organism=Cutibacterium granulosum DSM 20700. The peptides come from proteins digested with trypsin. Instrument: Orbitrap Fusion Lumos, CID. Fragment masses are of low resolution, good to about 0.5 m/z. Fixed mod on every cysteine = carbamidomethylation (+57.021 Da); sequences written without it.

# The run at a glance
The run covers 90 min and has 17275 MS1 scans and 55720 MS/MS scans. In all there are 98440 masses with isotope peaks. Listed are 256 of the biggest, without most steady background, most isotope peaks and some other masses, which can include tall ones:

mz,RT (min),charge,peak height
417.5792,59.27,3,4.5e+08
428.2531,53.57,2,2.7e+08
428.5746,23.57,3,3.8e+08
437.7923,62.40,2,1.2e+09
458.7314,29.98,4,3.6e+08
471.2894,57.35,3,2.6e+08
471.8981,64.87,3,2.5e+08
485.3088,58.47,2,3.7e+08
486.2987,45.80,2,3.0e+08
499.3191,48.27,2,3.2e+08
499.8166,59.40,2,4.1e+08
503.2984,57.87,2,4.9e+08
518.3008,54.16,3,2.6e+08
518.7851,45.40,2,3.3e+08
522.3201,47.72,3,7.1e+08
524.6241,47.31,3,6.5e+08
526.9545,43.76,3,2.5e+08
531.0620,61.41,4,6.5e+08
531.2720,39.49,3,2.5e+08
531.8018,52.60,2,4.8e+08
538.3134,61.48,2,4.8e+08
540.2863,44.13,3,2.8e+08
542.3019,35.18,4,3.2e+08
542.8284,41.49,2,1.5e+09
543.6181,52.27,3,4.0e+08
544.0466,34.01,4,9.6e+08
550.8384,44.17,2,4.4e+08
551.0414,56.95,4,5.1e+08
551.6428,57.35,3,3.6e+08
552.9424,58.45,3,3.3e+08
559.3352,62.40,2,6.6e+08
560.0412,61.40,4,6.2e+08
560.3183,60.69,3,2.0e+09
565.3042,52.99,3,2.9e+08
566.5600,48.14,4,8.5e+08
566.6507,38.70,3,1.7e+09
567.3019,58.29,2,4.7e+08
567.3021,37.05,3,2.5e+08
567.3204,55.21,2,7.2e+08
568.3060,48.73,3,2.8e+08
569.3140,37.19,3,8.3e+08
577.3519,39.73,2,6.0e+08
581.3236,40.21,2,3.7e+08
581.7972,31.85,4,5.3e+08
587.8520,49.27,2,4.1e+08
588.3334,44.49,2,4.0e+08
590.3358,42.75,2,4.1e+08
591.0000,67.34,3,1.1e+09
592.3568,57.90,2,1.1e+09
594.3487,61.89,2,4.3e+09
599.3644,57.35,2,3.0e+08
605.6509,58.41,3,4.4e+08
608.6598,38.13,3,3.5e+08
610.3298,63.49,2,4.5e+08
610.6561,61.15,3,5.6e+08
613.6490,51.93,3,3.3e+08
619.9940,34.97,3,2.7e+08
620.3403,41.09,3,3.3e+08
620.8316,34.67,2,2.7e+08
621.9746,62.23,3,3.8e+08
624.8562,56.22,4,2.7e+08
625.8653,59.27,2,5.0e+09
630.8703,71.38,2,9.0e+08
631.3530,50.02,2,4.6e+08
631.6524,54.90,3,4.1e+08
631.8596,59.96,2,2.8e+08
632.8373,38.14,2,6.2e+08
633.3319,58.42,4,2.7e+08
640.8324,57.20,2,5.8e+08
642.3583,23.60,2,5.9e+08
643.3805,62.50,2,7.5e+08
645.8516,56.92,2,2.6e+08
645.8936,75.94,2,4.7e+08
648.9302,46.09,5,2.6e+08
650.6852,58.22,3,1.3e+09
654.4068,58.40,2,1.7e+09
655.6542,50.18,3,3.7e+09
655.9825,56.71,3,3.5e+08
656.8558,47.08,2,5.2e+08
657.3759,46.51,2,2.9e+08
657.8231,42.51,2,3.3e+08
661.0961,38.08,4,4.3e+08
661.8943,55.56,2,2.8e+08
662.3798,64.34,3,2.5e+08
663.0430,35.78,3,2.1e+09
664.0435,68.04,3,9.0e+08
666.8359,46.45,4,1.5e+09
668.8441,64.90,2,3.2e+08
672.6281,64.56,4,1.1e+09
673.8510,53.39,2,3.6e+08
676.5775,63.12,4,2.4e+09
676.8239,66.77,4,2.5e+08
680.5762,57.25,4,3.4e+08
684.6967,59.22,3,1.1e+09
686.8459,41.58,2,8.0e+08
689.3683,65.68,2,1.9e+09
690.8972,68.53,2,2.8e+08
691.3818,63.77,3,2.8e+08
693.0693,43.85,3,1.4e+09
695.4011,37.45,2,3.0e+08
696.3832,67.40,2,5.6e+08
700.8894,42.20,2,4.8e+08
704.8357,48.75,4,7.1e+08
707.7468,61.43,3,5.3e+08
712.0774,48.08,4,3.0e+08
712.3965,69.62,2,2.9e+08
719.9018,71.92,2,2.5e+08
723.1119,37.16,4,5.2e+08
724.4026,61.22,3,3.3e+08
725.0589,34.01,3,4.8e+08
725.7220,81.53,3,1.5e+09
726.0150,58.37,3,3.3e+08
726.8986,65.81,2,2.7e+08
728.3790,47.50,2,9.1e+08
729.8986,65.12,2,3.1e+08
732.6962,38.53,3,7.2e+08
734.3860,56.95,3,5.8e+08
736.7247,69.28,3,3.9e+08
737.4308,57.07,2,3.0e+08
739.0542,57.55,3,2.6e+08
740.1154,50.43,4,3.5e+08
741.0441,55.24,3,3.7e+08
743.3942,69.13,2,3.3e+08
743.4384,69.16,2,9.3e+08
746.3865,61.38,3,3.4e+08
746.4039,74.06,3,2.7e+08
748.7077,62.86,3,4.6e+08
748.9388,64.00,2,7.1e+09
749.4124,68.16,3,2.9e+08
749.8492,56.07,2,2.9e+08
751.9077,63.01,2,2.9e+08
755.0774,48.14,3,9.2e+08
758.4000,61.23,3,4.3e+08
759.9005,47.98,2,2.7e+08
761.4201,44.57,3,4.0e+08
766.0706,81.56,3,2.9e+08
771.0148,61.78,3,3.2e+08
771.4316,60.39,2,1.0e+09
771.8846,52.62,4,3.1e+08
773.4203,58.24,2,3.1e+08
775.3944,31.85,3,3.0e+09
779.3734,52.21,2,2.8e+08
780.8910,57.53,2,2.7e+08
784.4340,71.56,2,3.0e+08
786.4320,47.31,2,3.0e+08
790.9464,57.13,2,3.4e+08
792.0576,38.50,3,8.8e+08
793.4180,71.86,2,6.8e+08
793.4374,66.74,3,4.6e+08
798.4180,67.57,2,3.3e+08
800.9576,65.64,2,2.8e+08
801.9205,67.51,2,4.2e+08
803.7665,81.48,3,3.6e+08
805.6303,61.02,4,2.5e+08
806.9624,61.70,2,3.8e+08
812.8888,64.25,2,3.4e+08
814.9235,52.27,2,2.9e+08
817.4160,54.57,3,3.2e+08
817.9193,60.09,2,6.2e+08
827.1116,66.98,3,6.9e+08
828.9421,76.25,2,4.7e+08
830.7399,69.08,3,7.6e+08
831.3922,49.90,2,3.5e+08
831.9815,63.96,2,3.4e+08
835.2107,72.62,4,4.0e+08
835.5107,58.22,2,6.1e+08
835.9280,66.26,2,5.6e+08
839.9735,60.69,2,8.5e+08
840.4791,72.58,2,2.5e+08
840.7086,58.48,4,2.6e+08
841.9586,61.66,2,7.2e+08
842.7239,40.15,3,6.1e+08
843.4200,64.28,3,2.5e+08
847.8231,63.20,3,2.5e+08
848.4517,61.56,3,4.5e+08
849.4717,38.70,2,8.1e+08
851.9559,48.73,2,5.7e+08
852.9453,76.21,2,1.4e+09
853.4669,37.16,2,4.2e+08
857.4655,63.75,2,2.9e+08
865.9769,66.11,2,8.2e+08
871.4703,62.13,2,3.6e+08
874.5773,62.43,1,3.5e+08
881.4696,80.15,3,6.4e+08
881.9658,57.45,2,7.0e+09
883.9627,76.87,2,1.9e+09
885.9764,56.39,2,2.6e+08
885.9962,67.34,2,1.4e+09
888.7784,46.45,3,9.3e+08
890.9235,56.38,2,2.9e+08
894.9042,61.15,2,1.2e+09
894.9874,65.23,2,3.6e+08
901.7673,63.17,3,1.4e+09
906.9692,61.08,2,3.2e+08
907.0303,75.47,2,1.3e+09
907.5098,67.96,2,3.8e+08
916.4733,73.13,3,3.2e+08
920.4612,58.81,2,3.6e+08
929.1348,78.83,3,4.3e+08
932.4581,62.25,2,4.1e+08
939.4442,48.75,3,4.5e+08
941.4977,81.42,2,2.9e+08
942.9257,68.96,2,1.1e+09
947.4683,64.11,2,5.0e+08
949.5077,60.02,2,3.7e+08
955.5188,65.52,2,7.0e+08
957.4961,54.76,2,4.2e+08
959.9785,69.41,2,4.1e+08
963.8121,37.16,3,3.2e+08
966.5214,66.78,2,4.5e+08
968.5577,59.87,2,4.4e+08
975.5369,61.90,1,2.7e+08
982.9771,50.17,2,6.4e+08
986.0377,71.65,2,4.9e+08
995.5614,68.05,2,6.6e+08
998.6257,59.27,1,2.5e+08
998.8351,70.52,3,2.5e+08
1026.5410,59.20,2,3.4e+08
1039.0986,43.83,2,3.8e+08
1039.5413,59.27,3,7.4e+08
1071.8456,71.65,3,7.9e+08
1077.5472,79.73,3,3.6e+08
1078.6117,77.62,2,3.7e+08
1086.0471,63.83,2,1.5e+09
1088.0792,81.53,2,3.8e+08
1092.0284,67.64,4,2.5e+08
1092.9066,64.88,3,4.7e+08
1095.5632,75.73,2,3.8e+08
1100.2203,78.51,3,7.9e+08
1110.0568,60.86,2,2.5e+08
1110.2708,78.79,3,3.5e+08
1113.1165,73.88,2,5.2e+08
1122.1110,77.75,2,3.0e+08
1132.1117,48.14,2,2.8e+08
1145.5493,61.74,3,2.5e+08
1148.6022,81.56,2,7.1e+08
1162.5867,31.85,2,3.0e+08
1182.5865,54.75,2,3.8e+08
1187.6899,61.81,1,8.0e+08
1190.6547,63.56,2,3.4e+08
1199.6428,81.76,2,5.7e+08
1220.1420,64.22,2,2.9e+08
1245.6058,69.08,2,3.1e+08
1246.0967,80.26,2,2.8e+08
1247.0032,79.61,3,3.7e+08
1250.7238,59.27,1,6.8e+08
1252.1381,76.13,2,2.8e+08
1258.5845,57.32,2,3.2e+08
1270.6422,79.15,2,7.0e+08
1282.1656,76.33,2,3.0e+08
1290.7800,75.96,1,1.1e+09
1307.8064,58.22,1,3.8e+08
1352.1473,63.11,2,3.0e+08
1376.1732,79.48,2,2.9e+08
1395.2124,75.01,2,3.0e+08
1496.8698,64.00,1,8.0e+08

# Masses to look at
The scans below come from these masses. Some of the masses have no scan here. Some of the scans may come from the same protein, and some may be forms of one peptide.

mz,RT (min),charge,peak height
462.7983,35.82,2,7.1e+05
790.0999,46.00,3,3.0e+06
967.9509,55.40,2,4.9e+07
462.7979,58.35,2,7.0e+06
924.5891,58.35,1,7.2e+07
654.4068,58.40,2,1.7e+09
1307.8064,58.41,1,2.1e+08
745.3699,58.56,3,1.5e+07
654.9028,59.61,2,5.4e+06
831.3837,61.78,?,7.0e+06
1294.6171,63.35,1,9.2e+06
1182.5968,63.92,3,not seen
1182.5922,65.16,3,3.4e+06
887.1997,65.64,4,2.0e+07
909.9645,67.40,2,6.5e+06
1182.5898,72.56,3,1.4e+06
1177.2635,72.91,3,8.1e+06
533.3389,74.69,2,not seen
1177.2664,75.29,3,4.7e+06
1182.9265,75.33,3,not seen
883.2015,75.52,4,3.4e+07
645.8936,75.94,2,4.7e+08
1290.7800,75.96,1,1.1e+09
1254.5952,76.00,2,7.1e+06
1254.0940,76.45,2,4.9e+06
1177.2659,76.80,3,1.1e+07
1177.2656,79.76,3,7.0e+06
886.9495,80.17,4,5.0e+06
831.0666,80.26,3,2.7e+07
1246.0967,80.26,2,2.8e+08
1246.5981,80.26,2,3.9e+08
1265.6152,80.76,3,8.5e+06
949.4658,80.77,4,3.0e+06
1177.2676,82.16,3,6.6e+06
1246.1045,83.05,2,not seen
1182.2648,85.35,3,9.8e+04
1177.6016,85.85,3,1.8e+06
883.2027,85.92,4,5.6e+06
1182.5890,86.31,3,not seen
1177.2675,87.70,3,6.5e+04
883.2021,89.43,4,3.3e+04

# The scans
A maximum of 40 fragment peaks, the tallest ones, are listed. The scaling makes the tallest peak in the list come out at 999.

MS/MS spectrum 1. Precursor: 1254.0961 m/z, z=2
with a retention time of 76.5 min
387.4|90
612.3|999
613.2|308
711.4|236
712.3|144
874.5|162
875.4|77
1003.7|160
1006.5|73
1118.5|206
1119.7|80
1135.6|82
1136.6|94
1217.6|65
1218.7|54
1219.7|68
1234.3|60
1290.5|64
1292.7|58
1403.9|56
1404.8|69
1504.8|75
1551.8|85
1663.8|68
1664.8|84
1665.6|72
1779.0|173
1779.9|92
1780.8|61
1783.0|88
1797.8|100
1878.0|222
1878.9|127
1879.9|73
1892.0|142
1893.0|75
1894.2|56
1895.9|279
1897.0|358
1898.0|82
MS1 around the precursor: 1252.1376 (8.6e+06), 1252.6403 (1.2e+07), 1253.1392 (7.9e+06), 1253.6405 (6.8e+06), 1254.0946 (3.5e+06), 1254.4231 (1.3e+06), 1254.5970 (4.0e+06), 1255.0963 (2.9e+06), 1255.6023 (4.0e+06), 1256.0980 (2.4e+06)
Fragment ions: 387.4 = y3 +PDR; 612.3 = y5 +PQ; 874.5 = y7 +YV; 1118.5 = y9 +DE; 1217.6 = y10 +V; 1663.8 = y14; 1892.0 = y16 +LD; 1219.7 = b10; 1290.5 = b11 +A; 1504.8 = b13 +VD; 1895.9 = b16 +EYV; 1878.0 = b16-H2O; 711.4 = y6 or b6-H2O; 1779.0 = y15 or b15-H2O; 613.2 = y5 M+1; 875.4 = y7 M+1; 1119.7 = y9 M+1; 1218.7 = y10 M+1; 1664.8 = y14 M+1; 1893.0 = y16 M+1; 1897.0 = b16 M+1
Top hit: WTQSILDLM[+15.9949]DAVDEYVPQPDR
Confidence: 99%
Protein: Elongation factor Tu (tuf, A0A9X5LVN5)

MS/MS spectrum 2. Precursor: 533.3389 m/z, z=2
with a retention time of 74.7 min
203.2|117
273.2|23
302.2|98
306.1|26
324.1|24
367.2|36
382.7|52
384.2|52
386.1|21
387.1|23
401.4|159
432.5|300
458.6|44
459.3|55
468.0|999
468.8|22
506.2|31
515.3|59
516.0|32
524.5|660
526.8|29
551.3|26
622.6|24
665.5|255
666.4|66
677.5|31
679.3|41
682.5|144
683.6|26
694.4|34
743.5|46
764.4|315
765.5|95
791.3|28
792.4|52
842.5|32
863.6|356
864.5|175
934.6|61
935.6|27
Fragment ions: 203.2 = y2 +AL; 302.2 = y3 +V; 401.4 = y4 +V; 682.5 = y7 +PAI; 384.2 = b4; 665.5 = b7 +PAI; 764.4 = b8 +V; 863.6 = b9 +V; 934.6 = b10 +A; 367.2 = b4-NH3; 524.5 = precursor-H2O++; 666.4 = b7 M+1; 683.6 = y7 M+1; 765.5 = b8 M+1; 864.5 = b9 M+1; 935.6 = b10 M+1
Top hit: QVGVPAIVVAL
Confidence: 99%
Protein: Elongation factor Tu (tuf, A0A9X5LVN5)

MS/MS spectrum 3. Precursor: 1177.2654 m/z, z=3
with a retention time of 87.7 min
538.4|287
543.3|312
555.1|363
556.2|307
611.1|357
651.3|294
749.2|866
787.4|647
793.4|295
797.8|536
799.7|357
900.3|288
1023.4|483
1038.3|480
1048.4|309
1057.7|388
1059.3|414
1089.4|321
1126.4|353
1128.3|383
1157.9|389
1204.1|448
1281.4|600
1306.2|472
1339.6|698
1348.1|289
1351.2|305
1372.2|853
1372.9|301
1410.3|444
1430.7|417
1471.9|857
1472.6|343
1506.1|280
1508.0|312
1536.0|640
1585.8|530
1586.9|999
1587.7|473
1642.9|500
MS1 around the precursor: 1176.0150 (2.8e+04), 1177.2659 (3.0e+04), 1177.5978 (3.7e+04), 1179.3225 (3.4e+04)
Fragment ions: 538.4 = y9++; 651.3 = y11++ +PQ[+0.9840]; 1586.9 = y14 +GPM; 1372.2 = y26++; 1471.9 = y28++ +AQ; 1536.0 = y30++ +GA; 787.4 = b8; 1585.8 = b16; 793.4 = b16++; 900.3 = b9-H2O; 1642.9 = y32++ or b32++; 1587.7 = y14 M+1
Top hit: NMITGAAQMDGAILVVAATDGPMPQ[+0.9840]THEHVLLAR
Confidence: 40%
Also possible: NMITGAAQMDGAILVVAATDGPMPQTHEHVLLAR via the M+1 peak (20%); NMITGAAQ[+0.9840]MDGAILVVAATDGPMPQTHEHVLLAR (10%)
Protein: Elongation factor Tu (tuf, A0A9X5LVN5), if the peptide is right

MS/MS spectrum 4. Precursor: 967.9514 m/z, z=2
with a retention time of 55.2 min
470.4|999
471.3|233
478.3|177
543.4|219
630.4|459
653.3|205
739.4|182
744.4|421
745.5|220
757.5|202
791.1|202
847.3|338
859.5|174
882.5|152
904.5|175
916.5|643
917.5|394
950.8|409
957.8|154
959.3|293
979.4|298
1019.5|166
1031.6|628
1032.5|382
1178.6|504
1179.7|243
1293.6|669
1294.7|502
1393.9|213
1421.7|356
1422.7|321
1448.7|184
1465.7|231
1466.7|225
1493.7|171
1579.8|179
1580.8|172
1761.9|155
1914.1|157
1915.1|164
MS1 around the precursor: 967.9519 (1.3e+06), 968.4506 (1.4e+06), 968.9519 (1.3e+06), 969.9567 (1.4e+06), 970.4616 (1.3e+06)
Fragment ions: 470.4 = y4; 630.4 = y5 +C; 744.4 = y6 +N; 859.5 = y7 +D; 916.5 = y8 +G; 1031.6 = y9 +D; 1178.6 = y10 +F; 1293.6 = y11 +D; 1421.7 = y12 +Q; 1579.8 = y14 +SA; 847.3 = y15++ +L; 757.5 = b7; 904.5 = b8 +F; 1019.5 = b9 +D; 1465.7 = b13; 739.4 = b7-H2O; 1448.7 = b13-NH3; 959.3 = precursor-H2O++; 471.3 = y4 M+1; 745.5 = y6 M+1; 917.5 = y8 M+1; 1032.5 = y9 M+1; 1179.7 = y10 M+1; 1294.7 = y11 M+1; 1422.7 = y12 M+1; 1466.7 = b13 M+1; 1580.8 = y14 M+1
Top hit: ELLSAQDFDGDNCPVVR
Confidence: 99%
Protein: Elongation factor Tu (tuf, A0A9X5LVN5)

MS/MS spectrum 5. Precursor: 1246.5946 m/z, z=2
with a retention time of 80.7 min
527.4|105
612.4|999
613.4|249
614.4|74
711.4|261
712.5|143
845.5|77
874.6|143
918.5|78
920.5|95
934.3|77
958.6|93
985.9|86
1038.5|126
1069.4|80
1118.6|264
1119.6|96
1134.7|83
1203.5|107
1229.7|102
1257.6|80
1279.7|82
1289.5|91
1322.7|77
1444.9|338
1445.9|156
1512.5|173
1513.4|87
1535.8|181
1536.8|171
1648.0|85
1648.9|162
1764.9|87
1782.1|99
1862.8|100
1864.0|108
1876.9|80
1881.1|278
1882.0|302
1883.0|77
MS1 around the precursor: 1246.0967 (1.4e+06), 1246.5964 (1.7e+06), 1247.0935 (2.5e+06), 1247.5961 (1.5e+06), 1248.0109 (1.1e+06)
Fragment ions: -
Top hit: no confident match

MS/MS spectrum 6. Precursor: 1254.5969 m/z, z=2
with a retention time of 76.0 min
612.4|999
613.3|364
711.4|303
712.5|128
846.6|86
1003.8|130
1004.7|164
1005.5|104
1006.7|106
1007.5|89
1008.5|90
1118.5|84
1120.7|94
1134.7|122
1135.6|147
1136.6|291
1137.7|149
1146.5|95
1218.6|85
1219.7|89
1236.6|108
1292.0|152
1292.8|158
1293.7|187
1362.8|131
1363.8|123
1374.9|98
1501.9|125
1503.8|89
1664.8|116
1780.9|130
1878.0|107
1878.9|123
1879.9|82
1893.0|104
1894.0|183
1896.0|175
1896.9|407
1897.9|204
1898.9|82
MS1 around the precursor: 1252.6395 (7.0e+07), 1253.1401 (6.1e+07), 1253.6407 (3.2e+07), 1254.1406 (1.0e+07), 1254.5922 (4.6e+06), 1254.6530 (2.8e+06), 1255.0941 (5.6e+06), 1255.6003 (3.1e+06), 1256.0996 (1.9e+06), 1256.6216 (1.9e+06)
Fragment ions: 612.4 = y5; 711.4 = y6 +V; 1118.5 = y9 +DEY; 1219.7 = b10; 1896.0 = b16; 1878.0 = b16-H2O; 613.3 = y5 M+1
Top hit: WTQSILDLM[+15.9949]DAVDEYVPQPDR via the M+1 peak
Confidence: 85%
Protein: Elongation factor Tu (tuf, A0A9X5LVN5)

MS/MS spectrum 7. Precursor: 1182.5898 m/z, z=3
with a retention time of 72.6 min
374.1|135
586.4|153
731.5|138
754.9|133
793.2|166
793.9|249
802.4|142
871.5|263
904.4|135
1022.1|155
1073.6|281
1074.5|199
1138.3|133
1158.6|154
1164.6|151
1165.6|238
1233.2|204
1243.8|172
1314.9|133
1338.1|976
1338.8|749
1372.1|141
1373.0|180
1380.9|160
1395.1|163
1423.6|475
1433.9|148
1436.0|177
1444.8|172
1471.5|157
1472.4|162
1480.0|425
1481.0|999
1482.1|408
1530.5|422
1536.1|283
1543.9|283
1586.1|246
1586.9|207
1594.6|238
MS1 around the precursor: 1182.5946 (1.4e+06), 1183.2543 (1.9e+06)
Fragment ions: 793.9 = y14++; 871.5 = y25+++; 1372.1 = y26++ +M; 1536.1 = y30++; 1594.6 = b31++; 1586.1 = y31++ or b31-NH3++
Top hit: NM[+15.9949]ITGAAQMDGAILVVAATDGPMPQ[+0.9840]THEHVLLAR
Confidence: 30%
Also possible: NMITGAAQM[+15.9949]DGAILVVAATDGPMPQ[+0.9840]THEHVLLAR (10%); NM[+15.9949]ITGAAQ[+0.9840]MDGAILVVAATDGPMPQTHEHVLLAR (5%)
Same sequence; the site is what is uncertain.
Protein: Elongation factor Tu (tuf, A0A9X5LVN5), if the peptide is right

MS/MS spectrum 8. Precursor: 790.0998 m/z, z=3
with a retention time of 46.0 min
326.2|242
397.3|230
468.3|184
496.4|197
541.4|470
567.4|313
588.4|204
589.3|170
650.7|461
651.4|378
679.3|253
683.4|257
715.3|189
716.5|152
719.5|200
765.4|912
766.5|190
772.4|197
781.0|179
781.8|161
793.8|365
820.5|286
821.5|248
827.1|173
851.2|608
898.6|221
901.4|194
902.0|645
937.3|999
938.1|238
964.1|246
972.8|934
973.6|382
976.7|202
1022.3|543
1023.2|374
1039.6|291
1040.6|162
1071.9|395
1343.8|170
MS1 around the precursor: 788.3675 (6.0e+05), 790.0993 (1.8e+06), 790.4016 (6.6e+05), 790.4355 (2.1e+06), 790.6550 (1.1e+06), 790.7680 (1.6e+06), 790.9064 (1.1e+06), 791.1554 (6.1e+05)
Fragment ions: 650.7 = y11++; 793.8 = y14++ +GPM; 851.2 = y15++ +D; 901.4 = y16++ +T; 972.8 = y18++ +AA; 1022.3 = y19++ +V; 1071.9 = y20++ +V; 326.2 = b3 +ILV; 496.4 = b5 +VA; 567.4 = b6 +A; 820.5 = y7-NH3; 397.3 = a4; 468.3 = a5; 765.4 = y13++ or b8-H2O; 937.3 = y17++ or b10
Top hit: ILVVAATDGPMPQTHEHVLLAR
Confidence: 99%
Protein: Elongation factor Tu (tuf, A0A9X5LVN5)

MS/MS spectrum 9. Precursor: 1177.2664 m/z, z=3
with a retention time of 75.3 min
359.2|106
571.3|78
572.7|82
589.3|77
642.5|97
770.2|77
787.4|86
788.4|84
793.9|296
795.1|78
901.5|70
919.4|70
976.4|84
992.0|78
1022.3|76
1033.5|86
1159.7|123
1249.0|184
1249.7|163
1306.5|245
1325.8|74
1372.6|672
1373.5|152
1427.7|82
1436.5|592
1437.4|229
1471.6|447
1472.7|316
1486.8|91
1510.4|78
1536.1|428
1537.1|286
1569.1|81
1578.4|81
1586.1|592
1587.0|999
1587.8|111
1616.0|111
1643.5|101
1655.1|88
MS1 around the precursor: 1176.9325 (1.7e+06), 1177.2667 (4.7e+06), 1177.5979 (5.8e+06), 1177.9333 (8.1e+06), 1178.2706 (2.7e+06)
Fragment ions: 1249.0 = y24++; 1306.5 = y25++ +D; 1372.6 = y26++ +M; 1436.5 = y27++ +Q; 1536.1 = y30++ +GAA; 787.4 = b8; 1033.5 = b10 +MD; 1486.8 = b15; 901.5 = b9-NH3; 992.0 = b21-H2O++; 359.2 = b3 or y3; 1471.6 = y28++ or b29-H2O++; 1586.1 = b31++ or y31++
Top hit: NMITGAAQMDGAILVVAATDGPMPQ[+0.9840]THEHVLLAR
Confidence: 65%
Protein: Elongation factor Tu (tuf, A0A9X5LVN5), if the peptide is right

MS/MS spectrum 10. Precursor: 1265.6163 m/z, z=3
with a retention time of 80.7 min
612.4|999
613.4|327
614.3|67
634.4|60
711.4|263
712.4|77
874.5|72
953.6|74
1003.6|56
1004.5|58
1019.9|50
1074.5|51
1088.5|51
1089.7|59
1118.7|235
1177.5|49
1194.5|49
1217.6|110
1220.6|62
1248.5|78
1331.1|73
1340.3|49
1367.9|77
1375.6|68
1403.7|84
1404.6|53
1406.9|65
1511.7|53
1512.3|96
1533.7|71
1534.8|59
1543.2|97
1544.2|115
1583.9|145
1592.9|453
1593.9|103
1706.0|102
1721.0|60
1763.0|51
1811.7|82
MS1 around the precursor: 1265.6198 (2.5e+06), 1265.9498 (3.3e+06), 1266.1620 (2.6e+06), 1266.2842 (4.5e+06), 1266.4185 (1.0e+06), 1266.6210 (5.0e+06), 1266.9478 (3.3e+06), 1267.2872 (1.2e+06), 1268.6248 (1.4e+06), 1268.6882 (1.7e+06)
Relative to scan 1, the neutral mass is about 1287.65 Da heavier. The peaks in common include that scan's y5, y7, y9 and y10.
Fragment ions: 612.4 = y5; 711.4 = y6 +V; 874.5 = y7 +Y; 1003.6 = y8 +E; 1118.7 = y9 +D; 1217.6 = y10 +V; 1403.7 = y12 +DA; 634.4 = b6; 1074.5 = b19++; 1543.2 = b27++; 1533.7 = b27-H2O++; 613.4 = y5 M+1; 712.4 = y6 M+1; 1404.6 = y12 M+1
Top hit: ISAYQALQGDEKWTQSILDLMDAVDEYVPQPDR
Confidence: 90%
Protein: Elongation factor Tu (tuf, A0A9X5LVN5)

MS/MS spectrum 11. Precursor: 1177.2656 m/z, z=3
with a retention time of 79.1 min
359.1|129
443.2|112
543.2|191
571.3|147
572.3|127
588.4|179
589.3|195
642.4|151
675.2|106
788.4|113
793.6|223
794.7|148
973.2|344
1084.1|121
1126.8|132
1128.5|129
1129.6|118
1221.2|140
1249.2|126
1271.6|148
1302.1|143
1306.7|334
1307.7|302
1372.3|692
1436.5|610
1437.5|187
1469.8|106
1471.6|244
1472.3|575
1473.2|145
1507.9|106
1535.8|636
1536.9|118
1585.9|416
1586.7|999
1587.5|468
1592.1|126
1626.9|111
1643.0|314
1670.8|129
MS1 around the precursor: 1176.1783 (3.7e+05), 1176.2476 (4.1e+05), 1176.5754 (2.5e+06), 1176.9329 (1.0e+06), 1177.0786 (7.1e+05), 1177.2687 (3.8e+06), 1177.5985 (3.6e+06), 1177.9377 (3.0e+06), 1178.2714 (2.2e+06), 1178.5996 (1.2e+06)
Fragment ions: 973.2 = y18++; 1128.5 = y21++ +LVV; 1249.2 = y24++ +GAI; 1306.7 = y25++ +D; 1372.3 = y26++ +M; 1436.5 = y27++ +Q; 1535.8 = y30++ +GAA; 588.4 = b6; 1585.9 = b16; 793.6 = b16++; 443.2 = b4-NH3; 642.4 = b7-NH3; 1469.8 = b15-NH3; 359.1 = b3 or y3; 571.3 = y5 or b6-NH3; 1643.0 = y32++ or b32++
Top hit: NMITGAAQMDGAILVVAATDGPMPQ[+0.9840]THEHVLLAR
Confidence: 40%
Protein: Elongation factor Tu (tuf, A0A9X5LVN5), if the peptide is right

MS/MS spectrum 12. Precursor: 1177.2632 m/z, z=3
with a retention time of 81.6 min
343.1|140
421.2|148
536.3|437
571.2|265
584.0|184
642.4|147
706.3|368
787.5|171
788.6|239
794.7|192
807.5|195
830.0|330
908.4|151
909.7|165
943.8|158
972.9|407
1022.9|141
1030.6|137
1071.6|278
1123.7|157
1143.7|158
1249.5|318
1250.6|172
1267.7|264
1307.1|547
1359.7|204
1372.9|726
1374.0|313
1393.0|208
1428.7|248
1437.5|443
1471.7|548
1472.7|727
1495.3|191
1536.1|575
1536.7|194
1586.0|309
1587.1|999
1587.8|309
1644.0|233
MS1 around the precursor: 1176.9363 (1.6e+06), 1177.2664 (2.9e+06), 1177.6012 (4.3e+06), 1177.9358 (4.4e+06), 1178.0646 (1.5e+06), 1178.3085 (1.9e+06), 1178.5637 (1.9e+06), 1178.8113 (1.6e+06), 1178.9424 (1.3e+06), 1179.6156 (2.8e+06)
Fragment ions: 1587.1 = y14; 1022.9 = y19++; 1249.5 = y24++; 1307.1 = y25++ +D; 1536.1 = y30++; 787.5 = b8; 1586.0 = b16; 972.9 = b20++; 642.4 = b7-NH3; 1143.7 = b12-H2O; 1471.7 = y28++ or b29-H2O++
Top hit: NMITGAAQMDGAILVVAATDGPMPQ[+0.9840]THEHVLLAR
Confidence: 65%
Protein: Elongation factor Tu (tuf, A0A9X5LVN5), if the peptide is right

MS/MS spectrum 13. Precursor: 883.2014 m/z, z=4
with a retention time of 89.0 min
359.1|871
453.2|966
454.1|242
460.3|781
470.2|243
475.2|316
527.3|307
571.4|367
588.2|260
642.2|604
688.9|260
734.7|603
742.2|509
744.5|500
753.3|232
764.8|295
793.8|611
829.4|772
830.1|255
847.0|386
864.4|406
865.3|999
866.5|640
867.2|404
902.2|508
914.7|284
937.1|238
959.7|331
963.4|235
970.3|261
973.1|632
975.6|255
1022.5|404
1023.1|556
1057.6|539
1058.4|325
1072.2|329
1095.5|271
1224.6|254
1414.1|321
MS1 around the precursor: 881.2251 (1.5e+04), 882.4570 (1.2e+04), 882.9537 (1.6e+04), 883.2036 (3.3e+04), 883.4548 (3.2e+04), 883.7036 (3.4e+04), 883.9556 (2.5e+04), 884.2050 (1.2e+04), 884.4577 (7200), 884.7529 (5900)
Relative to scan 8, the neutral mass is about 1161.50 Da heavier. The peaks in common include that scan's y18++, y19++ and y20++.
Fragment ions: 571.4 = y5; 902.2 = y16++; 973.1 = y18++ +AA; 1022.5 = y19++ +V; 1072.2 = y20++ +V; 460.3 = b4; 588.2 = b6 +GA; 864.4 = b18++; 975.6 = y28-H2O+++; 963.4 = b20-H2O++; 359.1 = y3 or b3; 1095.5 = b32+++ or y32+++
Top hit: NMITGAAQMDGAILVVAATDGPMPQ[+0.9840]THEHVLLAR
Confidence: 55%
Also possible: NMITGAAQMDGAILVVAATDGPMPQTHEHVLLAR via the M+1 peak (5%)
Protein: Elongation factor Tu (tuf, A0A9X5LVN5), if the peptide is right

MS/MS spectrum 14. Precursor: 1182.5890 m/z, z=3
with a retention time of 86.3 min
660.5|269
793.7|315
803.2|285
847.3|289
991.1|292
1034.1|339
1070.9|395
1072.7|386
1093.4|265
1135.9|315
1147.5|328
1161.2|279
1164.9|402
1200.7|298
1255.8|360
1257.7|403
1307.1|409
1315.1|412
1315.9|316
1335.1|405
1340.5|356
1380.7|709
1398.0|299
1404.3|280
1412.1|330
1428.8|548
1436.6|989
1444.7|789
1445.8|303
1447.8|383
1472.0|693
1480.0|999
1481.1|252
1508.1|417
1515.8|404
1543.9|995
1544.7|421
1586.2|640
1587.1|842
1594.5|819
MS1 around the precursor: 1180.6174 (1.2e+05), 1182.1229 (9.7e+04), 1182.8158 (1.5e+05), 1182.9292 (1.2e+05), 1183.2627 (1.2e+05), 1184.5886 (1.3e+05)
Fragment ions: -
Top hit: unassigned

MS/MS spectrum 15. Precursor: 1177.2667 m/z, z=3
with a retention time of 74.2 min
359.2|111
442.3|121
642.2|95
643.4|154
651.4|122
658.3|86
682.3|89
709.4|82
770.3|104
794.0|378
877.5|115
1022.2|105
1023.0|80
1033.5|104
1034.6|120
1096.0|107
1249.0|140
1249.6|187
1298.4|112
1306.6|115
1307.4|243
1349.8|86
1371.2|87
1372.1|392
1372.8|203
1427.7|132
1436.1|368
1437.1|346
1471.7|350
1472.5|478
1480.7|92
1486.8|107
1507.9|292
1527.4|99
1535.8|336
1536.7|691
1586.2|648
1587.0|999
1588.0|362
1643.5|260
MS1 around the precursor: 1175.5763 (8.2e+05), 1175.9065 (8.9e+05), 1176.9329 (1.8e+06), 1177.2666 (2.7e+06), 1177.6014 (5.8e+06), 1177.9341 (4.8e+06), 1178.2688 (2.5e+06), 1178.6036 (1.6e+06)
Fragment ions: 651.4 = y11++; 794.0 = y14++ +GPM; 682.3 = y19+++; 1249.6 = y24++; 1306.6 = y25++ +D; 1372.1 = y26++ +M; 1436.1 = y27++ +Q; 1471.7 = y28++ +A; 1535.8 = y30++ +GA; 1033.5 = b10; 1486.8 = b15; 1480.7 = b29++; 442.3 = b4-H2O; 642.2 = b7-NH3; 770.3 = b8-NH3; 359.2 = y3 or b3; 1096.0 = y32+++ or b32+++; 1427.7 = y27-NH3++ or y27-H2O++; 1586.2 = y31++ or b31++
Top hit: NMITGAAQMDGAILVVAATDGPMPQ[+0.9840]THEHVLLAR
Confidence: 40%
Protein: Elongation factor Tu (tuf, A0A9X5LVN5), if the peptide is right

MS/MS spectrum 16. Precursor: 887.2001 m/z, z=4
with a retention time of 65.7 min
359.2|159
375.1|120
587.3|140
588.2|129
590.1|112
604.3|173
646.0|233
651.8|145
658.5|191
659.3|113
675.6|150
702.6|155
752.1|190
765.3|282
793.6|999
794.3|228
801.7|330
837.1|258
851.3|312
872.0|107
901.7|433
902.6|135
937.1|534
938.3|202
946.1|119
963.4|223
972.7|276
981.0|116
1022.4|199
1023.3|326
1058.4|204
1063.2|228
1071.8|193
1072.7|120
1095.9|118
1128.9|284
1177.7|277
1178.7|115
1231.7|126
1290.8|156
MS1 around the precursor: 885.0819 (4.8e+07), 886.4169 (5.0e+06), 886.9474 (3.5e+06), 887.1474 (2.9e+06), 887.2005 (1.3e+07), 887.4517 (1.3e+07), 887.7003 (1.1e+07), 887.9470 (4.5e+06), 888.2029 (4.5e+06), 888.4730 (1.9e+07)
Fragment ions: 359.2 = y3 +LAR; 793.6 = y14++; 851.3 = y15++ +D; 901.7 = y16++ +T; 937.1 = y17++ +A; 972.7 = y18++ +A; 1022.4 = y19++ +V; 1071.8 = y20++ +V; 375.1 = b3 +NM[+15.9949]I; 604.3 = b6 +TGA; 1177.7 = b12; 702.6 = b14++ +IL; 801.7 = b16++ +VV; 837.1 = b17++ +A; 587.3 = b6-NH3; 1178.7 = b12 M+1
Top hit: NM[+15.9949]ITGAAQMDGAILVVAATDGPMPQTHEHVLLAR via the M+1 peak
Confidence: 55%
Also possible: NM[+15.9949]ITGAAQMDGAILVVAATDGPMPQ[+0.9840]THEHVLLAR (15%); NMITGAAQM[+15.9949]DGAILVVAATDGPMPQ[+0.9840]THEHVLLAR (10%)
Protein: Elongation factor Tu (tuf, A0A9X5LVN5), if the peptide is right

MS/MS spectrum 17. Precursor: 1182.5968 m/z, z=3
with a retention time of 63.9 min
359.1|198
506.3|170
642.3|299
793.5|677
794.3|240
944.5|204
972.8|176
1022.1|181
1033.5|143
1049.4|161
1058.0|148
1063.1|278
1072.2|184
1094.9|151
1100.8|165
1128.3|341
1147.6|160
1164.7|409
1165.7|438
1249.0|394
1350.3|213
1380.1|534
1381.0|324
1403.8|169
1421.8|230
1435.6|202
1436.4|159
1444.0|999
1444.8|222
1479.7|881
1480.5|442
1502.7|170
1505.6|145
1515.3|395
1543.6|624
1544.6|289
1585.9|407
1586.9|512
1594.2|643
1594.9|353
Fragment ions: 1586.9 = y14; 972.8 = y18++; 1072.2 = y20++ +VV; 1128.3 = y21++ +L; 1249.0 = y24++ +GAI; 1380.1 = y26++ +M[+15.9949]D; 1444.0 = y27++ +Q; 1479.7 = y28++ +A; 1515.3 = y29++ +A; 1543.6 = y30++ +G; 1049.4 = b10; 1403.8 = b14; 1502.7 = b15 +V; 1058.0 = b22++; 642.3 = b7-NH3; 359.1 = b3 or y3; 1594.2 = y31++ or b31++
Top hit: NMITGAAQM[+15.9949]DGAILVVAATDGPMPQ[+0.9840]THEHVLLAR
Confidence: 55%
Protein: Elongation factor Tu (tuf, A0A9X5LVN5), if the peptide is right

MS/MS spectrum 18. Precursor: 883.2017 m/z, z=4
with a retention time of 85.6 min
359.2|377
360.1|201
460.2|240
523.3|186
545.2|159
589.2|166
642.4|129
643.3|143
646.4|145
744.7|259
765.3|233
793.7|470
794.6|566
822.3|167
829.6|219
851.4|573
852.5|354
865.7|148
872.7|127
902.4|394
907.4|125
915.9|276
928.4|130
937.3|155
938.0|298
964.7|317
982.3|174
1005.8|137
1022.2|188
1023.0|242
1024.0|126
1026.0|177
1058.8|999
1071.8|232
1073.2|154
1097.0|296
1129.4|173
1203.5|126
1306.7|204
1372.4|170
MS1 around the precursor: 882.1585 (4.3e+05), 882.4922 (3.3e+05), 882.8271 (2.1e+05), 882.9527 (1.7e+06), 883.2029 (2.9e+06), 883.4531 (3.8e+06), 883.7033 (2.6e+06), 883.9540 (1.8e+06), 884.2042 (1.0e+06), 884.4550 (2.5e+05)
Fragment ions: 851.4 = y15++; 902.4 = y16++ +T; 937.3 = y17++ +A; 1306.7 = y25++; 1372.4 = y26++ +M; 460.2 = b4; 928.4 = y17-H2O++; 359.2 = y3 or b3; 793.7 = b16++ or y14++
Top hit: NMITGAAQMDGAILVVAATDGPMPQ[+0.9840]THEHVLLAR
Confidence: 45%
Also possible: N[+0.9840]MITGAAQMDGAILVVAATDGPMPQTHEHVLLAR (15%); NMITGAAQMDGAILVVAATDGPMPQTHEHVLLAR via the M+1 peak (10%)
Protein: Elongation factor Tu (tuf, A0A9X5LVN5), if the peptide is right

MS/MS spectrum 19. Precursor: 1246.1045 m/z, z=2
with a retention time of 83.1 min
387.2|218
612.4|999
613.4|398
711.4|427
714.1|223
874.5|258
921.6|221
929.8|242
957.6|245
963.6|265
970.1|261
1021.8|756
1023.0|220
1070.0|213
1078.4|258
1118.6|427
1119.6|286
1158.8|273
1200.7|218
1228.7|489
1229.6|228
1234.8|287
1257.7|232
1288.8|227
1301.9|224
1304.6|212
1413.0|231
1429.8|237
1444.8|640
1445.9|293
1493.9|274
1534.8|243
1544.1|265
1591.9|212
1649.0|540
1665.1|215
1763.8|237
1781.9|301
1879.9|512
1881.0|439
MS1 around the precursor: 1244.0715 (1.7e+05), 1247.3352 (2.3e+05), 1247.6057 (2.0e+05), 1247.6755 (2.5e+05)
Against scan 1, the neutral mass is about 15.98 Da lighter. The peaks in common include that scan's y3, y5, y7 and y9. Shifted by that mass: scan 1's b16 to 1879.9.
Fragment ions: 387.2 = y3 +PDR; 612.4 = y5 +PQ; 711.4 = y6 +V; 874.5 = y7 +Y; 1118.6 = y9 +DE; 1288.8 = y11 +AV; 1534.8 = y13 +MD; 957.6 = b8; 1879.9 = b16; 1200.7 = y10-NH3; 1257.7 = b11-NH3; 1763.8 = b15-NH3; 613.4 = y5 M+1; 1119.6 = y9 M+1; 1881.0 = b16 M+1
Top hit: WTQSILDLMDAVDEYVPQPDR
Confidence: 90%
Protein: Elongation factor Tu (tuf, A0A9X5LVN5)

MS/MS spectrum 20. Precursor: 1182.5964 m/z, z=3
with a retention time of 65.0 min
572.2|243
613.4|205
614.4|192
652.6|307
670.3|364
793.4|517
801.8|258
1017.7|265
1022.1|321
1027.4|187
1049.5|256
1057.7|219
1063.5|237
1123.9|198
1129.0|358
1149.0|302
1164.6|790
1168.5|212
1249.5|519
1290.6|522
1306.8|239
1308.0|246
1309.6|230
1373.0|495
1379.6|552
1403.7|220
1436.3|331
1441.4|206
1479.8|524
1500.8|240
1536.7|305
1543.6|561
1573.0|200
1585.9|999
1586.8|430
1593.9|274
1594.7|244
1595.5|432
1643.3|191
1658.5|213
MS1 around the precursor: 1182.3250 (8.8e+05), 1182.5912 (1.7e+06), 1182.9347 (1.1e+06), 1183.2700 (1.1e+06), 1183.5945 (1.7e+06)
Fragment ions: 1129.0 = y21++; 1249.5 = y24++ +GAI; 1306.8 = y25++ +D; 1479.8 = y28++ +AQM[+15.9949]; 1543.6 = y30++ +GA; 1049.5 = b10; 1290.6 = b13 +GAI; 1403.7 = b14 +L
Top hit: NMITGAAQM[+15.9949]DGAILVVAATDGPMPQ[+0.9840]THEHVLLAR
Confidence: 30%
Also possible: NMITGAAQM[+15.9949]DGAILVVAATDGPMPQTHEHVLLAR via the M+1 peak (20%); NM[+15.9949]ITGAAQMDGAILVVAATDGPMPQ[+0.9840]THEHVLLAR (5%)
Protein: Elongation factor Tu (tuf, A0A9X5LVN5), if the peptide is right

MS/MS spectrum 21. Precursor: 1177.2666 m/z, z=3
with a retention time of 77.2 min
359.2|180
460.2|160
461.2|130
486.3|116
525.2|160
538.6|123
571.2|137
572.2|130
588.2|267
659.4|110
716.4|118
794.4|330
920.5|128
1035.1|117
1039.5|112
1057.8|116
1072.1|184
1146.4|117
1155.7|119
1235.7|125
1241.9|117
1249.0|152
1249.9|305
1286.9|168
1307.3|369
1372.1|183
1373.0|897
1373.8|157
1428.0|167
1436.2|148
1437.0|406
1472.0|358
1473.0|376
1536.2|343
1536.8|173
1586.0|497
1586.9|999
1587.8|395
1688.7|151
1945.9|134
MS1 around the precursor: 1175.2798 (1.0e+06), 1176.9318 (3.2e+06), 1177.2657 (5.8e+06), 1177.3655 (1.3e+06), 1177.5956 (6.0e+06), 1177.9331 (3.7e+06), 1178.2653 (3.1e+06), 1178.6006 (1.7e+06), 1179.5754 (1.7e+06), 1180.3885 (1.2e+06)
Fragment ions: 794.4 = y14++; 1072.1 = y20++; 1249.0 = y24++; 1372.1 = y26++ +MD; 1436.2 = y27++ +Q; 1472.0 = y28++ +A; 1536.2 = y30++ +GA; 460.2 = b4; 588.2 = b6 +GA; 359.2 = y3 or b3; 571.2 = b6-NH3 or y5; 1057.8 = b31+++ or y31+++; 1586.0 = b31++ or y31++
Top hit: NMITGAAQMDGAILVVAATDGPMPQ[+0.9840]THEHVLLAR
Confidence: 55%
Protein: Elongation factor Tu (tuf, A0A9X5LVN5), if the peptide is right

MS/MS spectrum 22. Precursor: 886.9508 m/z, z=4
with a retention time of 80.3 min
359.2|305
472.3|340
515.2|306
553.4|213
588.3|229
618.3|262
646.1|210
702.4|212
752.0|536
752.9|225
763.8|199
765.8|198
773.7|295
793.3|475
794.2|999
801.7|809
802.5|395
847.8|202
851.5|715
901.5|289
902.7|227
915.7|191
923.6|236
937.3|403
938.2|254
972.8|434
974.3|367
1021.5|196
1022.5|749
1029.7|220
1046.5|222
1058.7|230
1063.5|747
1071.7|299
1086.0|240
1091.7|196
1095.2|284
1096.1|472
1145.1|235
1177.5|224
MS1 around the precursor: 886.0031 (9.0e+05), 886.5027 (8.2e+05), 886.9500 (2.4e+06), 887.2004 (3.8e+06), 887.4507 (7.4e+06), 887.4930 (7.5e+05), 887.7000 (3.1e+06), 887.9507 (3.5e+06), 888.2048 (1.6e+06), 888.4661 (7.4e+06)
Compared with scan 8, this peptide measures about 1176.50 Da heavier. Recurring here: that scan's y14++, y16++, y18++, y19++ and y20++.
Fragment ions: 472.3 = y4; 974.3 = y8; 793.3 = y14++; 901.5 = y16++ +TD; 937.3 = y17++ +A; 972.8 = y18++ +A; 1022.5 = y19++ +V; 1071.7 = y20++ +V; 588.3 = b6; 1177.5 = b12; 702.4 = b14++ +IL; 553.4 = y5-H2O; 359.2 = y3 or b3
Top hit: NMITGAAQM[+15.9949]DGAILVVAATDGPMPQTHEHVLLAR
Confidence: 65%
Also possible: NM[+15.9949]ITGAAQMDGAILVVAATDGPMPQTHEHVLLAR (25%)
Same sequence; the site is what is uncertain.
Protein: Elongation factor Tu (tuf, A0A9X5LVN5)

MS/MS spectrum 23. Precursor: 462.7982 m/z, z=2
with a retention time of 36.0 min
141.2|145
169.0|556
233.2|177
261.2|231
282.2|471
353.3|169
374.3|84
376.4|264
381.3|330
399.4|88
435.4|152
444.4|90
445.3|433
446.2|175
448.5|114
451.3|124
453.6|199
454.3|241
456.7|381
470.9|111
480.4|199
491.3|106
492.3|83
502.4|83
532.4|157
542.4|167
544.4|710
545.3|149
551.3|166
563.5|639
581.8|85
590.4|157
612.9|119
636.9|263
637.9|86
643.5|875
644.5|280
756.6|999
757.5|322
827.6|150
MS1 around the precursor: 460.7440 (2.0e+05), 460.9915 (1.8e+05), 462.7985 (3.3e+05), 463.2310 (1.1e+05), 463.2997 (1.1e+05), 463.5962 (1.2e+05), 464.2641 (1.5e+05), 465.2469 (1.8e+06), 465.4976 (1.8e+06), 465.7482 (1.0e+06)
Fragment ions: 261.2 = y2 +NK; 374.3 = y3 +L; 445.3 = y4 +A; 544.4 = y5 +V; 643.5 = y6 +V; 756.6 = y7 +I; 827.6 = y8 +A; 169.0 = b2 +PA; 282.2 = b3 +I; 381.3 = b4 +V; 480.4 = b5 +V; 551.3 = b6 +A; 141.2 = a2; 353.3 = a4; 446.2 = y4 M+1; 545.3 = y5 M+1; 644.5 = y6 M+1; 757.5 = y7 M+1
Top hit: PAIVVALNK
Confidence: 99%
Protein: Elongation factor Tu (tuf, A0A9X5LVN5)

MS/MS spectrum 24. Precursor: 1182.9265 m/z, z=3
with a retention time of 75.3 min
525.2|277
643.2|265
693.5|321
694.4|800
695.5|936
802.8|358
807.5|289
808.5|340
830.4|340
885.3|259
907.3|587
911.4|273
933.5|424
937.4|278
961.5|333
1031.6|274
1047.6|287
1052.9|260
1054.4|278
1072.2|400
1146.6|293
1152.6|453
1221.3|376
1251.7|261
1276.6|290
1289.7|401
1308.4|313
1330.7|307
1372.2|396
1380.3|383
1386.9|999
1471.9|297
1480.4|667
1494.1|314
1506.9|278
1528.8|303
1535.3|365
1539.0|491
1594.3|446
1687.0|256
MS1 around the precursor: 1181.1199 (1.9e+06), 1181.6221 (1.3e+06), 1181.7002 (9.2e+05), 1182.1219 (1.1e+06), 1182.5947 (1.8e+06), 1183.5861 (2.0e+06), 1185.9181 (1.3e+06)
Fragment ions: -
Top hit: no confident match

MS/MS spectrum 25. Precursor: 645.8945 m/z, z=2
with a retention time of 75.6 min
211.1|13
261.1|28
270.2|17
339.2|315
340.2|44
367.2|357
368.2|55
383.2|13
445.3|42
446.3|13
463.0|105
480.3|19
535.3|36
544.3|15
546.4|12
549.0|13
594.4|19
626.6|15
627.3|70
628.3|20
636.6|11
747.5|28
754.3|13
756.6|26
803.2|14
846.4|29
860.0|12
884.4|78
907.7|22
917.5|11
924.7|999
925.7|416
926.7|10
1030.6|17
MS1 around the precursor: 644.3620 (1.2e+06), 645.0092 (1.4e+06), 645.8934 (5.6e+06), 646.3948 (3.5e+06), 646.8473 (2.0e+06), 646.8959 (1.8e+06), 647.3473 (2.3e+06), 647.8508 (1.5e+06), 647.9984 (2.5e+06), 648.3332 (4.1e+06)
Against scan 23, this peptide measures about 366.19 Da heavier. Shared peaks include scan 23's y2, y4, y5 and y7. Moved by the same mass: that scan's b2 to 535.3 (b6 here), b4 to 747.5 (b8 here), b5 to 846.4 (b9 here), b6 to 917.5 (b10 here).
Fragment ions: 261.1 = y2 +NK; 445.3 = y4 +AL; 544.3 = y5 +V; 756.6 = y7 +IV; 924.7 = y9 +PA; 463.0 = y9++; 367.2 = b4; 535.3 = b6 +PA; 747.5 = b8 +IV; 846.4 = b9 +V; 917.5 = b10 +A; 1030.6 = b11 +L; 907.7 = y9-NH3; 339.2 = a4; 368.2 = b4 M+1; 925.7 = y9 M+1
Top hit: [-17.0265]-QVGVPAIVVALNK
Confidence: 99%
Protein: Elongation factor Tu (tuf, A0A9X5LVN5)

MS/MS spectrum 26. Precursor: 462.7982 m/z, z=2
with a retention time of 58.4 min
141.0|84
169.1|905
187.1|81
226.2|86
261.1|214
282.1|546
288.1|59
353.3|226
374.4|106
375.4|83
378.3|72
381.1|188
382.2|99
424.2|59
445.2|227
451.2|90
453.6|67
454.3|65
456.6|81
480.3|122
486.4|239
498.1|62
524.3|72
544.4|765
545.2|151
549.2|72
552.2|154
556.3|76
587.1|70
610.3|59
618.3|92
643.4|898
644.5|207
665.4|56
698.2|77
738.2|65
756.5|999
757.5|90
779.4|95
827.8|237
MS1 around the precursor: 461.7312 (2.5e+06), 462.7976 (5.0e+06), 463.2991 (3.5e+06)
The same precursor as scan 23, but 22 min later. Recurring here: scan 23's b4, b5, y2, y3, y4, y5, y6 and y7.
Fragment ions: 261.1 = y2 +NK; 374.4 = y3 +L; 445.2 = y4 +A; 544.4 = y5 +V; 643.4 = y6 +V; 756.5 = y7 +I; 169.1 = b2 +PA; 282.1 = b3 +I; 381.1 = b4 +V; 480.3 = b5 +V; 141.0 = a2; 644.5 = y6 M+1; 757.5 = y7 M+1
Top hit: PAIVVALNK
Confidence: 99%
Protein: Elongation factor Tu (tuf, A0A9X5LVN5)

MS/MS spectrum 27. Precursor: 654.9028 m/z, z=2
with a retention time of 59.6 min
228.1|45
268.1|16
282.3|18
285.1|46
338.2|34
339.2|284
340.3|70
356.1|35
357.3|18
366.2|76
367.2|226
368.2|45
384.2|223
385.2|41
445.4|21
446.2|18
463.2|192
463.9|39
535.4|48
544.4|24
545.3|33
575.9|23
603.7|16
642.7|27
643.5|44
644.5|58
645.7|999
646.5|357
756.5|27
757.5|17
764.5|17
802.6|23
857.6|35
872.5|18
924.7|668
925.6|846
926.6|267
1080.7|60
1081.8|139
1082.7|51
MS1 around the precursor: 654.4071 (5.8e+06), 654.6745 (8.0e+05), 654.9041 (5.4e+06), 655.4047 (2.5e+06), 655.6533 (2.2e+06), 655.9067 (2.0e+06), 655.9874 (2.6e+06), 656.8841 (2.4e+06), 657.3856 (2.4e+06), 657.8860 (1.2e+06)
Against scan 2, this peptide measures about 243.13 Da heavier. Recurring here: scan 2's b4 and b8. Moved by the same mass: that scan's y3 to 545.3 (y5 here), y4 to 644.5 (y6 here), y7 to 925.6 (y9 here).
Fragment ions: 545.3 = y5; 644.5 = y6 +V; 925.6 = y9 +PAI; 1081.8 = y11 +GV; 228.1 = b2 +QV; 285.1 = b3 +G; 384.2 = b4 +V; 764.5 = b8; 366.2 = b4-H2O; 367.2 = b4-NH3; 535.4 = b6-NH3; 463.2 = b5-H2O or y9++; 645.7 = precursor-H2O++; 368.2 = b4-NH3 M+1; 385.2 = b4 M+1; 926.6 = y9 M+1; 1082.7 = y11 M+1
Top hit: QVGVPAIVVALN[+0.9840]K
Confidence: 80%
Also possible: QVGVPAIVVALNK via the M+1 peak (10%)
Deamidation and a 13C precursor both add about 1 Da.
Protein: Elongation factor Tu (tuf, A0A9X5LVN5)

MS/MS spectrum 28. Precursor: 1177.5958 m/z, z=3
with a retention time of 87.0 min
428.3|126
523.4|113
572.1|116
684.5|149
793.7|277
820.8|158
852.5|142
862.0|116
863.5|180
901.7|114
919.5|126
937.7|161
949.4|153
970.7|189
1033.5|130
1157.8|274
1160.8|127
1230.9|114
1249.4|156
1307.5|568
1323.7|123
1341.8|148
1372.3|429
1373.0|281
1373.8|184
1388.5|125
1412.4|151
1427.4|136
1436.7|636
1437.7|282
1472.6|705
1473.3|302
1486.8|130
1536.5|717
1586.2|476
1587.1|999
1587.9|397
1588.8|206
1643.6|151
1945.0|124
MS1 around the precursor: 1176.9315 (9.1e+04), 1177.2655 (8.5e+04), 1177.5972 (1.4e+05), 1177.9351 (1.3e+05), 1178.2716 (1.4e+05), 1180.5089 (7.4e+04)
Fragment ions: 937.7 = y17++; 1945.0 = y18 +A; 1249.4 = y24++; 1372.3 = y26++ +MD; 1033.5 = b10; 1486.8 = b15; 1427.4 = y27-H2O++; 793.7 = b16++ or y14++; 1586.2 = y31++ or b31++
Top hit: NMITGAAQMDGAILVVAATDGPMPQ[+0.9840]THEHVLLAR via the M+1 peak
Confidence: 25%
Also possible: NMITGAAQ[+0.9840]MDGAILVVAATDGPMPQ[+0.9840]THEHVLLAR (20%)
Deamidation and a 13C precursor both add about 1 Da.
Protein: Elongation factor Tu (tuf, A0A9X5LVN5), if the peptide is right

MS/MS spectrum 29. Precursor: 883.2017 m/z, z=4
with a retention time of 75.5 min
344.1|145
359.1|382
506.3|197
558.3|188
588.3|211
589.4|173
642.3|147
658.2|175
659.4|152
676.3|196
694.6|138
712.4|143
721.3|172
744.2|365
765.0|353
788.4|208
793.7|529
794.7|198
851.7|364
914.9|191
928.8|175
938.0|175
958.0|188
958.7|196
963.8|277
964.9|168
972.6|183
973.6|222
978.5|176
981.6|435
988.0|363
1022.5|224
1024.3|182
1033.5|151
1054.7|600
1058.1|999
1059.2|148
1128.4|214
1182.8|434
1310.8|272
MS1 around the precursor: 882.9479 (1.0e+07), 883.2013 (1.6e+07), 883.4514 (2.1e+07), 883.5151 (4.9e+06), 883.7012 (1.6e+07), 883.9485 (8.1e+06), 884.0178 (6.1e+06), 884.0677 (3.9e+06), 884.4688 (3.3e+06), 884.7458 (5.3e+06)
Fragment ions: 765.0 = y13++; 1022.5 = y19++; 1128.4 = y21++ +LV; 981.6 = y28+++; 588.3 = b6; 1033.5 = b10; 642.3 = b7-NH3; 359.1 = y3 or b3; 793.7 = y14++ or b16++; 914.9 = b19++ or y26+++; 972.6 = y18++ or b20++
Top hit: NMITGAAQMDGAILVVAATDGPMPQTHEHVLLAR via the M+1 peak
Confidence: 70%
Also possible: NMITGAAQMDGAILVVAATDGPMPQ[+0.9840]THEHVLLAR (10%)
Protein: Elongation factor Tu (tuf, A0A9X5LVN5)

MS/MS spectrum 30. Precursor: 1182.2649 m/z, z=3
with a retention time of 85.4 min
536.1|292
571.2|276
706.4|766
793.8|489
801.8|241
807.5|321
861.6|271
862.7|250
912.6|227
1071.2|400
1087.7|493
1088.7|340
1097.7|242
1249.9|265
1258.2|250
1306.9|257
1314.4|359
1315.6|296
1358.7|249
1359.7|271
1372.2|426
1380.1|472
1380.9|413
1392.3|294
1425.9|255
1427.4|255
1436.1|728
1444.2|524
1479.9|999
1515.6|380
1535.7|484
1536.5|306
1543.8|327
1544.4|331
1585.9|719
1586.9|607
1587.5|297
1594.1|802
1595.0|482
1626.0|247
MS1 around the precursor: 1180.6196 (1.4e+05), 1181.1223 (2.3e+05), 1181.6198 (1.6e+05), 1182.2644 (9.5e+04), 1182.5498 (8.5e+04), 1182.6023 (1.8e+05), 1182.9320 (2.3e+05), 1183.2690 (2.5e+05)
Fragment ions: 571.2 = y5; 1372.2 = y26++; 1436.1 = y27++ +Q; 1535.7 = y30++ +GAA; 1594.1 = b31++; 1585.9 = y14 or y31++
Top hit: NM[+15.9949]ITGAAQMDGAILVVAATDGPMPQTHEHVLLAR
Confidence: 30%
Also possible: NMITGAAQM[+15.9949]DGAILVVAATDGPMPQTHEHVLLAR (20%); NMITGAAQMDGAILVVAATDGPM[+15.9949]PQTHEHVLLAR (10%)
Same sequence; the site is what is uncertain.
Protein: Elongation factor Tu (tuf, A0A9X5LVN5), if the peptide is right

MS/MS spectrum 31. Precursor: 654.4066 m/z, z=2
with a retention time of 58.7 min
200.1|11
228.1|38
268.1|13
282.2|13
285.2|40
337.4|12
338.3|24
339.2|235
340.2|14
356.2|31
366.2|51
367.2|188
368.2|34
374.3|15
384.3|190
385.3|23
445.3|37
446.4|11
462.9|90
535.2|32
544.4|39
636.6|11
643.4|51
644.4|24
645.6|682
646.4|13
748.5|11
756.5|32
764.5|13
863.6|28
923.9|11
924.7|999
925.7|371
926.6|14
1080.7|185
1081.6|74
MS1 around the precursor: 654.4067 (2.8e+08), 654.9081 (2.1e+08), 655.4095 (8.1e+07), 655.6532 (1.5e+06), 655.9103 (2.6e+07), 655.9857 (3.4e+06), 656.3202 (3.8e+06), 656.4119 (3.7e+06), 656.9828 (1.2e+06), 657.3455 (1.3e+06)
Compared with scan 25, this peptide measures about 17.02 Da heavier. Shared peaks include scan 25's y4, y5, y7, y9 and y9++. Shifted by that mass: scan 25's b4 to 384.3, b8 to 764.5, b9 to 863.6.
Fragment ions: 374.3 = y3 +LNK; 445.3 = y4 +A; 544.4 = y5 +V; 643.4 = y6 +V; 756.5 = y7 +I; 924.7 = y9 +PA; 462.9 = y9++; 1080.7 = y11 +GV; 228.1 = b2 +QV; 285.2 = b3 +G; 384.3 = b4 +V; 764.5 = b8; 863.6 = b9 +V; 366.2 = b4-H2O; 367.2 = b4-NH3; 535.2 = b6-NH3; 645.6 = precursor-H2O++; 368.2 = b4-NH3 M+1; 385.3 = b4 M+1; 446.4 = y4 M+1; 644.4 = y6 M+1; 925.7 = y9 M+1; 1081.6 = y11 M+1
Top hit: QVGVPAIVVALNK
Confidence: 99%
Protein: Elongation factor Tu (tuf, A0A9X5LVN5)

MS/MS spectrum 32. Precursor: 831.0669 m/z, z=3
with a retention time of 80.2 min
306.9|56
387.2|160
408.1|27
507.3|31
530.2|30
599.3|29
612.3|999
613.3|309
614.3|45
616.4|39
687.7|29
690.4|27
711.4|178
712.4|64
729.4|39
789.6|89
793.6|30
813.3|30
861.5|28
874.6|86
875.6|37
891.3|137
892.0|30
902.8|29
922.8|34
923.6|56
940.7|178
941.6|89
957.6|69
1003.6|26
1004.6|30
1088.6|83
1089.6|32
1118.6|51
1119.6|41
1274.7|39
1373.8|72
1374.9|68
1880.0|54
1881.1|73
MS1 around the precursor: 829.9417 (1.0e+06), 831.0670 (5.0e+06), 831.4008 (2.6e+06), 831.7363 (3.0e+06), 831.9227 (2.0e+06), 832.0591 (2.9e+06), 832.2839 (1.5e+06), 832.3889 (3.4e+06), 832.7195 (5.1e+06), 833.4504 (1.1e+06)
The same neutral mass as scan 19, at another charge, but 3 min earlier. Recurring here: that scan's b8, b16, y3, y5, y6, y7 and y9.
Fragment ions: 387.2 = y3 +PDR; 612.3 = y5 +PQ; 306.9 = y5++; 711.4 = y6 +V; 874.6 = y7 +Y; 1003.6 = y8 +E; 1118.6 = y9 +D; 616.4 = b5; 729.4 = b6 +L; 957.6 = b8 +DL; 1088.6 = b9 +M; 1274.7 = b11 +DA; 1373.8 = b12 +V; 891.3 = b15++ +DEY; 1880.0 = b16 +V; 940.7 = b16++; 599.3 = b5-NH3; 613.3 = y5 M+1; 875.6 = y7 M+1; 1089.6 = b9 M+1; 1119.6 = y9 M+1; 1374.9 = b12 M+1; 1881.1 = b16 M+1
Top hit: WTQSILDLMDAVDEYVPQPDR
Confidence: 99%
Protein: Elongation factor Tu (tuf, A0A9X5LVN5)

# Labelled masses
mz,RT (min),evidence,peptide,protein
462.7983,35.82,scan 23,PAIVVALNK,tuf
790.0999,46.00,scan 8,ILVVAATDGPMPQTHEHVLLAR,tuf
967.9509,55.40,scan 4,ELLSAQDFDGDNCPVVR,tuf
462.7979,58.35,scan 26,PAIVVALNK,tuf
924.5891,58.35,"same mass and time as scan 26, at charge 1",PAIVVALNK,tuf
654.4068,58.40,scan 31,QVGVPAIVVALNK,tuf
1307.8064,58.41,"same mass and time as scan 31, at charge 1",QVGVPAIVVALNK,tuf
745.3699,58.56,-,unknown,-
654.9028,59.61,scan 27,QVGVPAIVVALN[+0.9840]K (uncertain),tuf
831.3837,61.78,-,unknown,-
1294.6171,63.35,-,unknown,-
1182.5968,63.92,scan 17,NMITGAAQM[+15.9949]DGAILVVAATDGPMPQ[+0.9840]THEHVLLAR (uncertain),"tuf, if the peptide is right"
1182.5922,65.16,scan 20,NMITGAAQM[+15.9949]DGAILVVAATDGPMPQ[+0.9840]THEHVLLAR (only a guess),"tuf, if the peptide is right"
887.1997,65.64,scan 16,NM[+15.9949]ITGAAQMDGAILVVAATDGPMPQTHEHVLLAR via the M+1 peak (uncertain),"tuf, if the peptide is right"
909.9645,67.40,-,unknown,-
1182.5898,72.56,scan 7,NM[+15.9949]ITGAAQMDGAILVVAATDGPMPQ[+0.9840]THEHVLLAR (only a guess),"tuf, if the peptide is right"
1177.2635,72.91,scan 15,NMITGAAQMDGAILVVAATDGPMPQ[+0.9840]THEHVLLAR (only a guess),"tuf, if the peptide is right"
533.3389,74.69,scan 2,QVGVPAIVVAL,tuf
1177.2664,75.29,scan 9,NMITGAAQMDGAILVVAATDGPMPQ[+0.9840]THEHVLLAR (uncertain),"tuf, if the peptide is right"
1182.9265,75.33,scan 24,unknown,-
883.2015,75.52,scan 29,NMITGAAQMDGAILVVAATDGPMPQTHEHVLLAR via the M+1 peak (modification uncertain),tuf
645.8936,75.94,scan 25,[-17.0265]-QVGVPAIVVALNK,tuf
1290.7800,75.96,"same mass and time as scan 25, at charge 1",[-17.0265]-QVGVPAIVVALNK,tuf
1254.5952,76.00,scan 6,WTQSILDLM[+15.9949]DAVDEYVPQPDR via the M+1 peak,tuf
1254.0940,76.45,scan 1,WTQSILDLM[+15.9949]DAVDEYVPQPDR,tuf
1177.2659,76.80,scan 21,NMITGAAQMDGAILVVAATDGPMPQ[+0.9840]THEHVLLAR (uncertain),"tuf, if the peptide is right"
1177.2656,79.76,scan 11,NMITGAAQMDGAILVVAATDGPMPQ[+0.9840]THEHVLLAR (only a guess),"tuf, if the peptide is right"
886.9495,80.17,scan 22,NMITGAAQM[+15.9949]DGAILVVAATDGPMPQTHEHVLLAR (site uncertain),tuf
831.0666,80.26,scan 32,WTQSILDLMDAVDEYVPQPDR,tuf
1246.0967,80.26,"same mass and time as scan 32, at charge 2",WTQSILDLMDAVDEYVPQPDR,tuf
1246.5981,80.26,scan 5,unknown,-
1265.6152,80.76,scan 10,ISAYQALQGDEKWTQSILDLMDAVDEYVPQPDR,tuf
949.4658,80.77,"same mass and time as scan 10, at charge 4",ISAYQALQGDEKWTQSILDLMDAVDEYVPQPDR,tuf
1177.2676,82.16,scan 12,NMITGAAQMDGAILVVAATDGPMPQ[+0.9840]THEHVLLAR (uncertain),"tuf, if the peptide is right"
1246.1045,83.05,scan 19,WTQSILDLMDAVDEYVPQPDR,tuf
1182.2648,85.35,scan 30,NM[+15.9949]ITGAAQMDGAILVVAATDGPMPQTHEHVLLAR (only a guess),"tuf, if the peptide is right"
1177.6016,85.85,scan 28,NMITGAAQMDGAILVVAATDGPMPQ[+0.9840]THEHVLLAR via the M+1 peak (only a guess),"tuf, if the peptide is right"
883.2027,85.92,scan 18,NMITGAAQMDGAILVVAATDGPMPQ[+0.9840]THEHVLLAR (only a guess),"tuf, if the peptide is right"
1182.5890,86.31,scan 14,unknown,-
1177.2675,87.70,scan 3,NMITGAAQMDGAILVVAATDGPMPQ[+0.9840]THEHVLLAR (only a guess),"tuf, if the peptide is right"
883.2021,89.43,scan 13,NMITGAAQMDGAILVVAATDGPMPQ[+0.9840]THEHVLLAR (uncertain),"tuf, if the peptide is right"

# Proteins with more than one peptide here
- Scans 1, 2, 4, 6, 8, 10, 19, 22, 23, 25, 26, 27, 29, 31 and 32: 8 peptides of Elongation factor Tu (tuf, A0A9X5LVN5). These scans cover residues 93-139 and 158-207 of its 397 residues. Scans 3, 7, 9, 11, 12, 13, 15, 16, 17, 18, 20, 21, 28 and 30 may belong here too.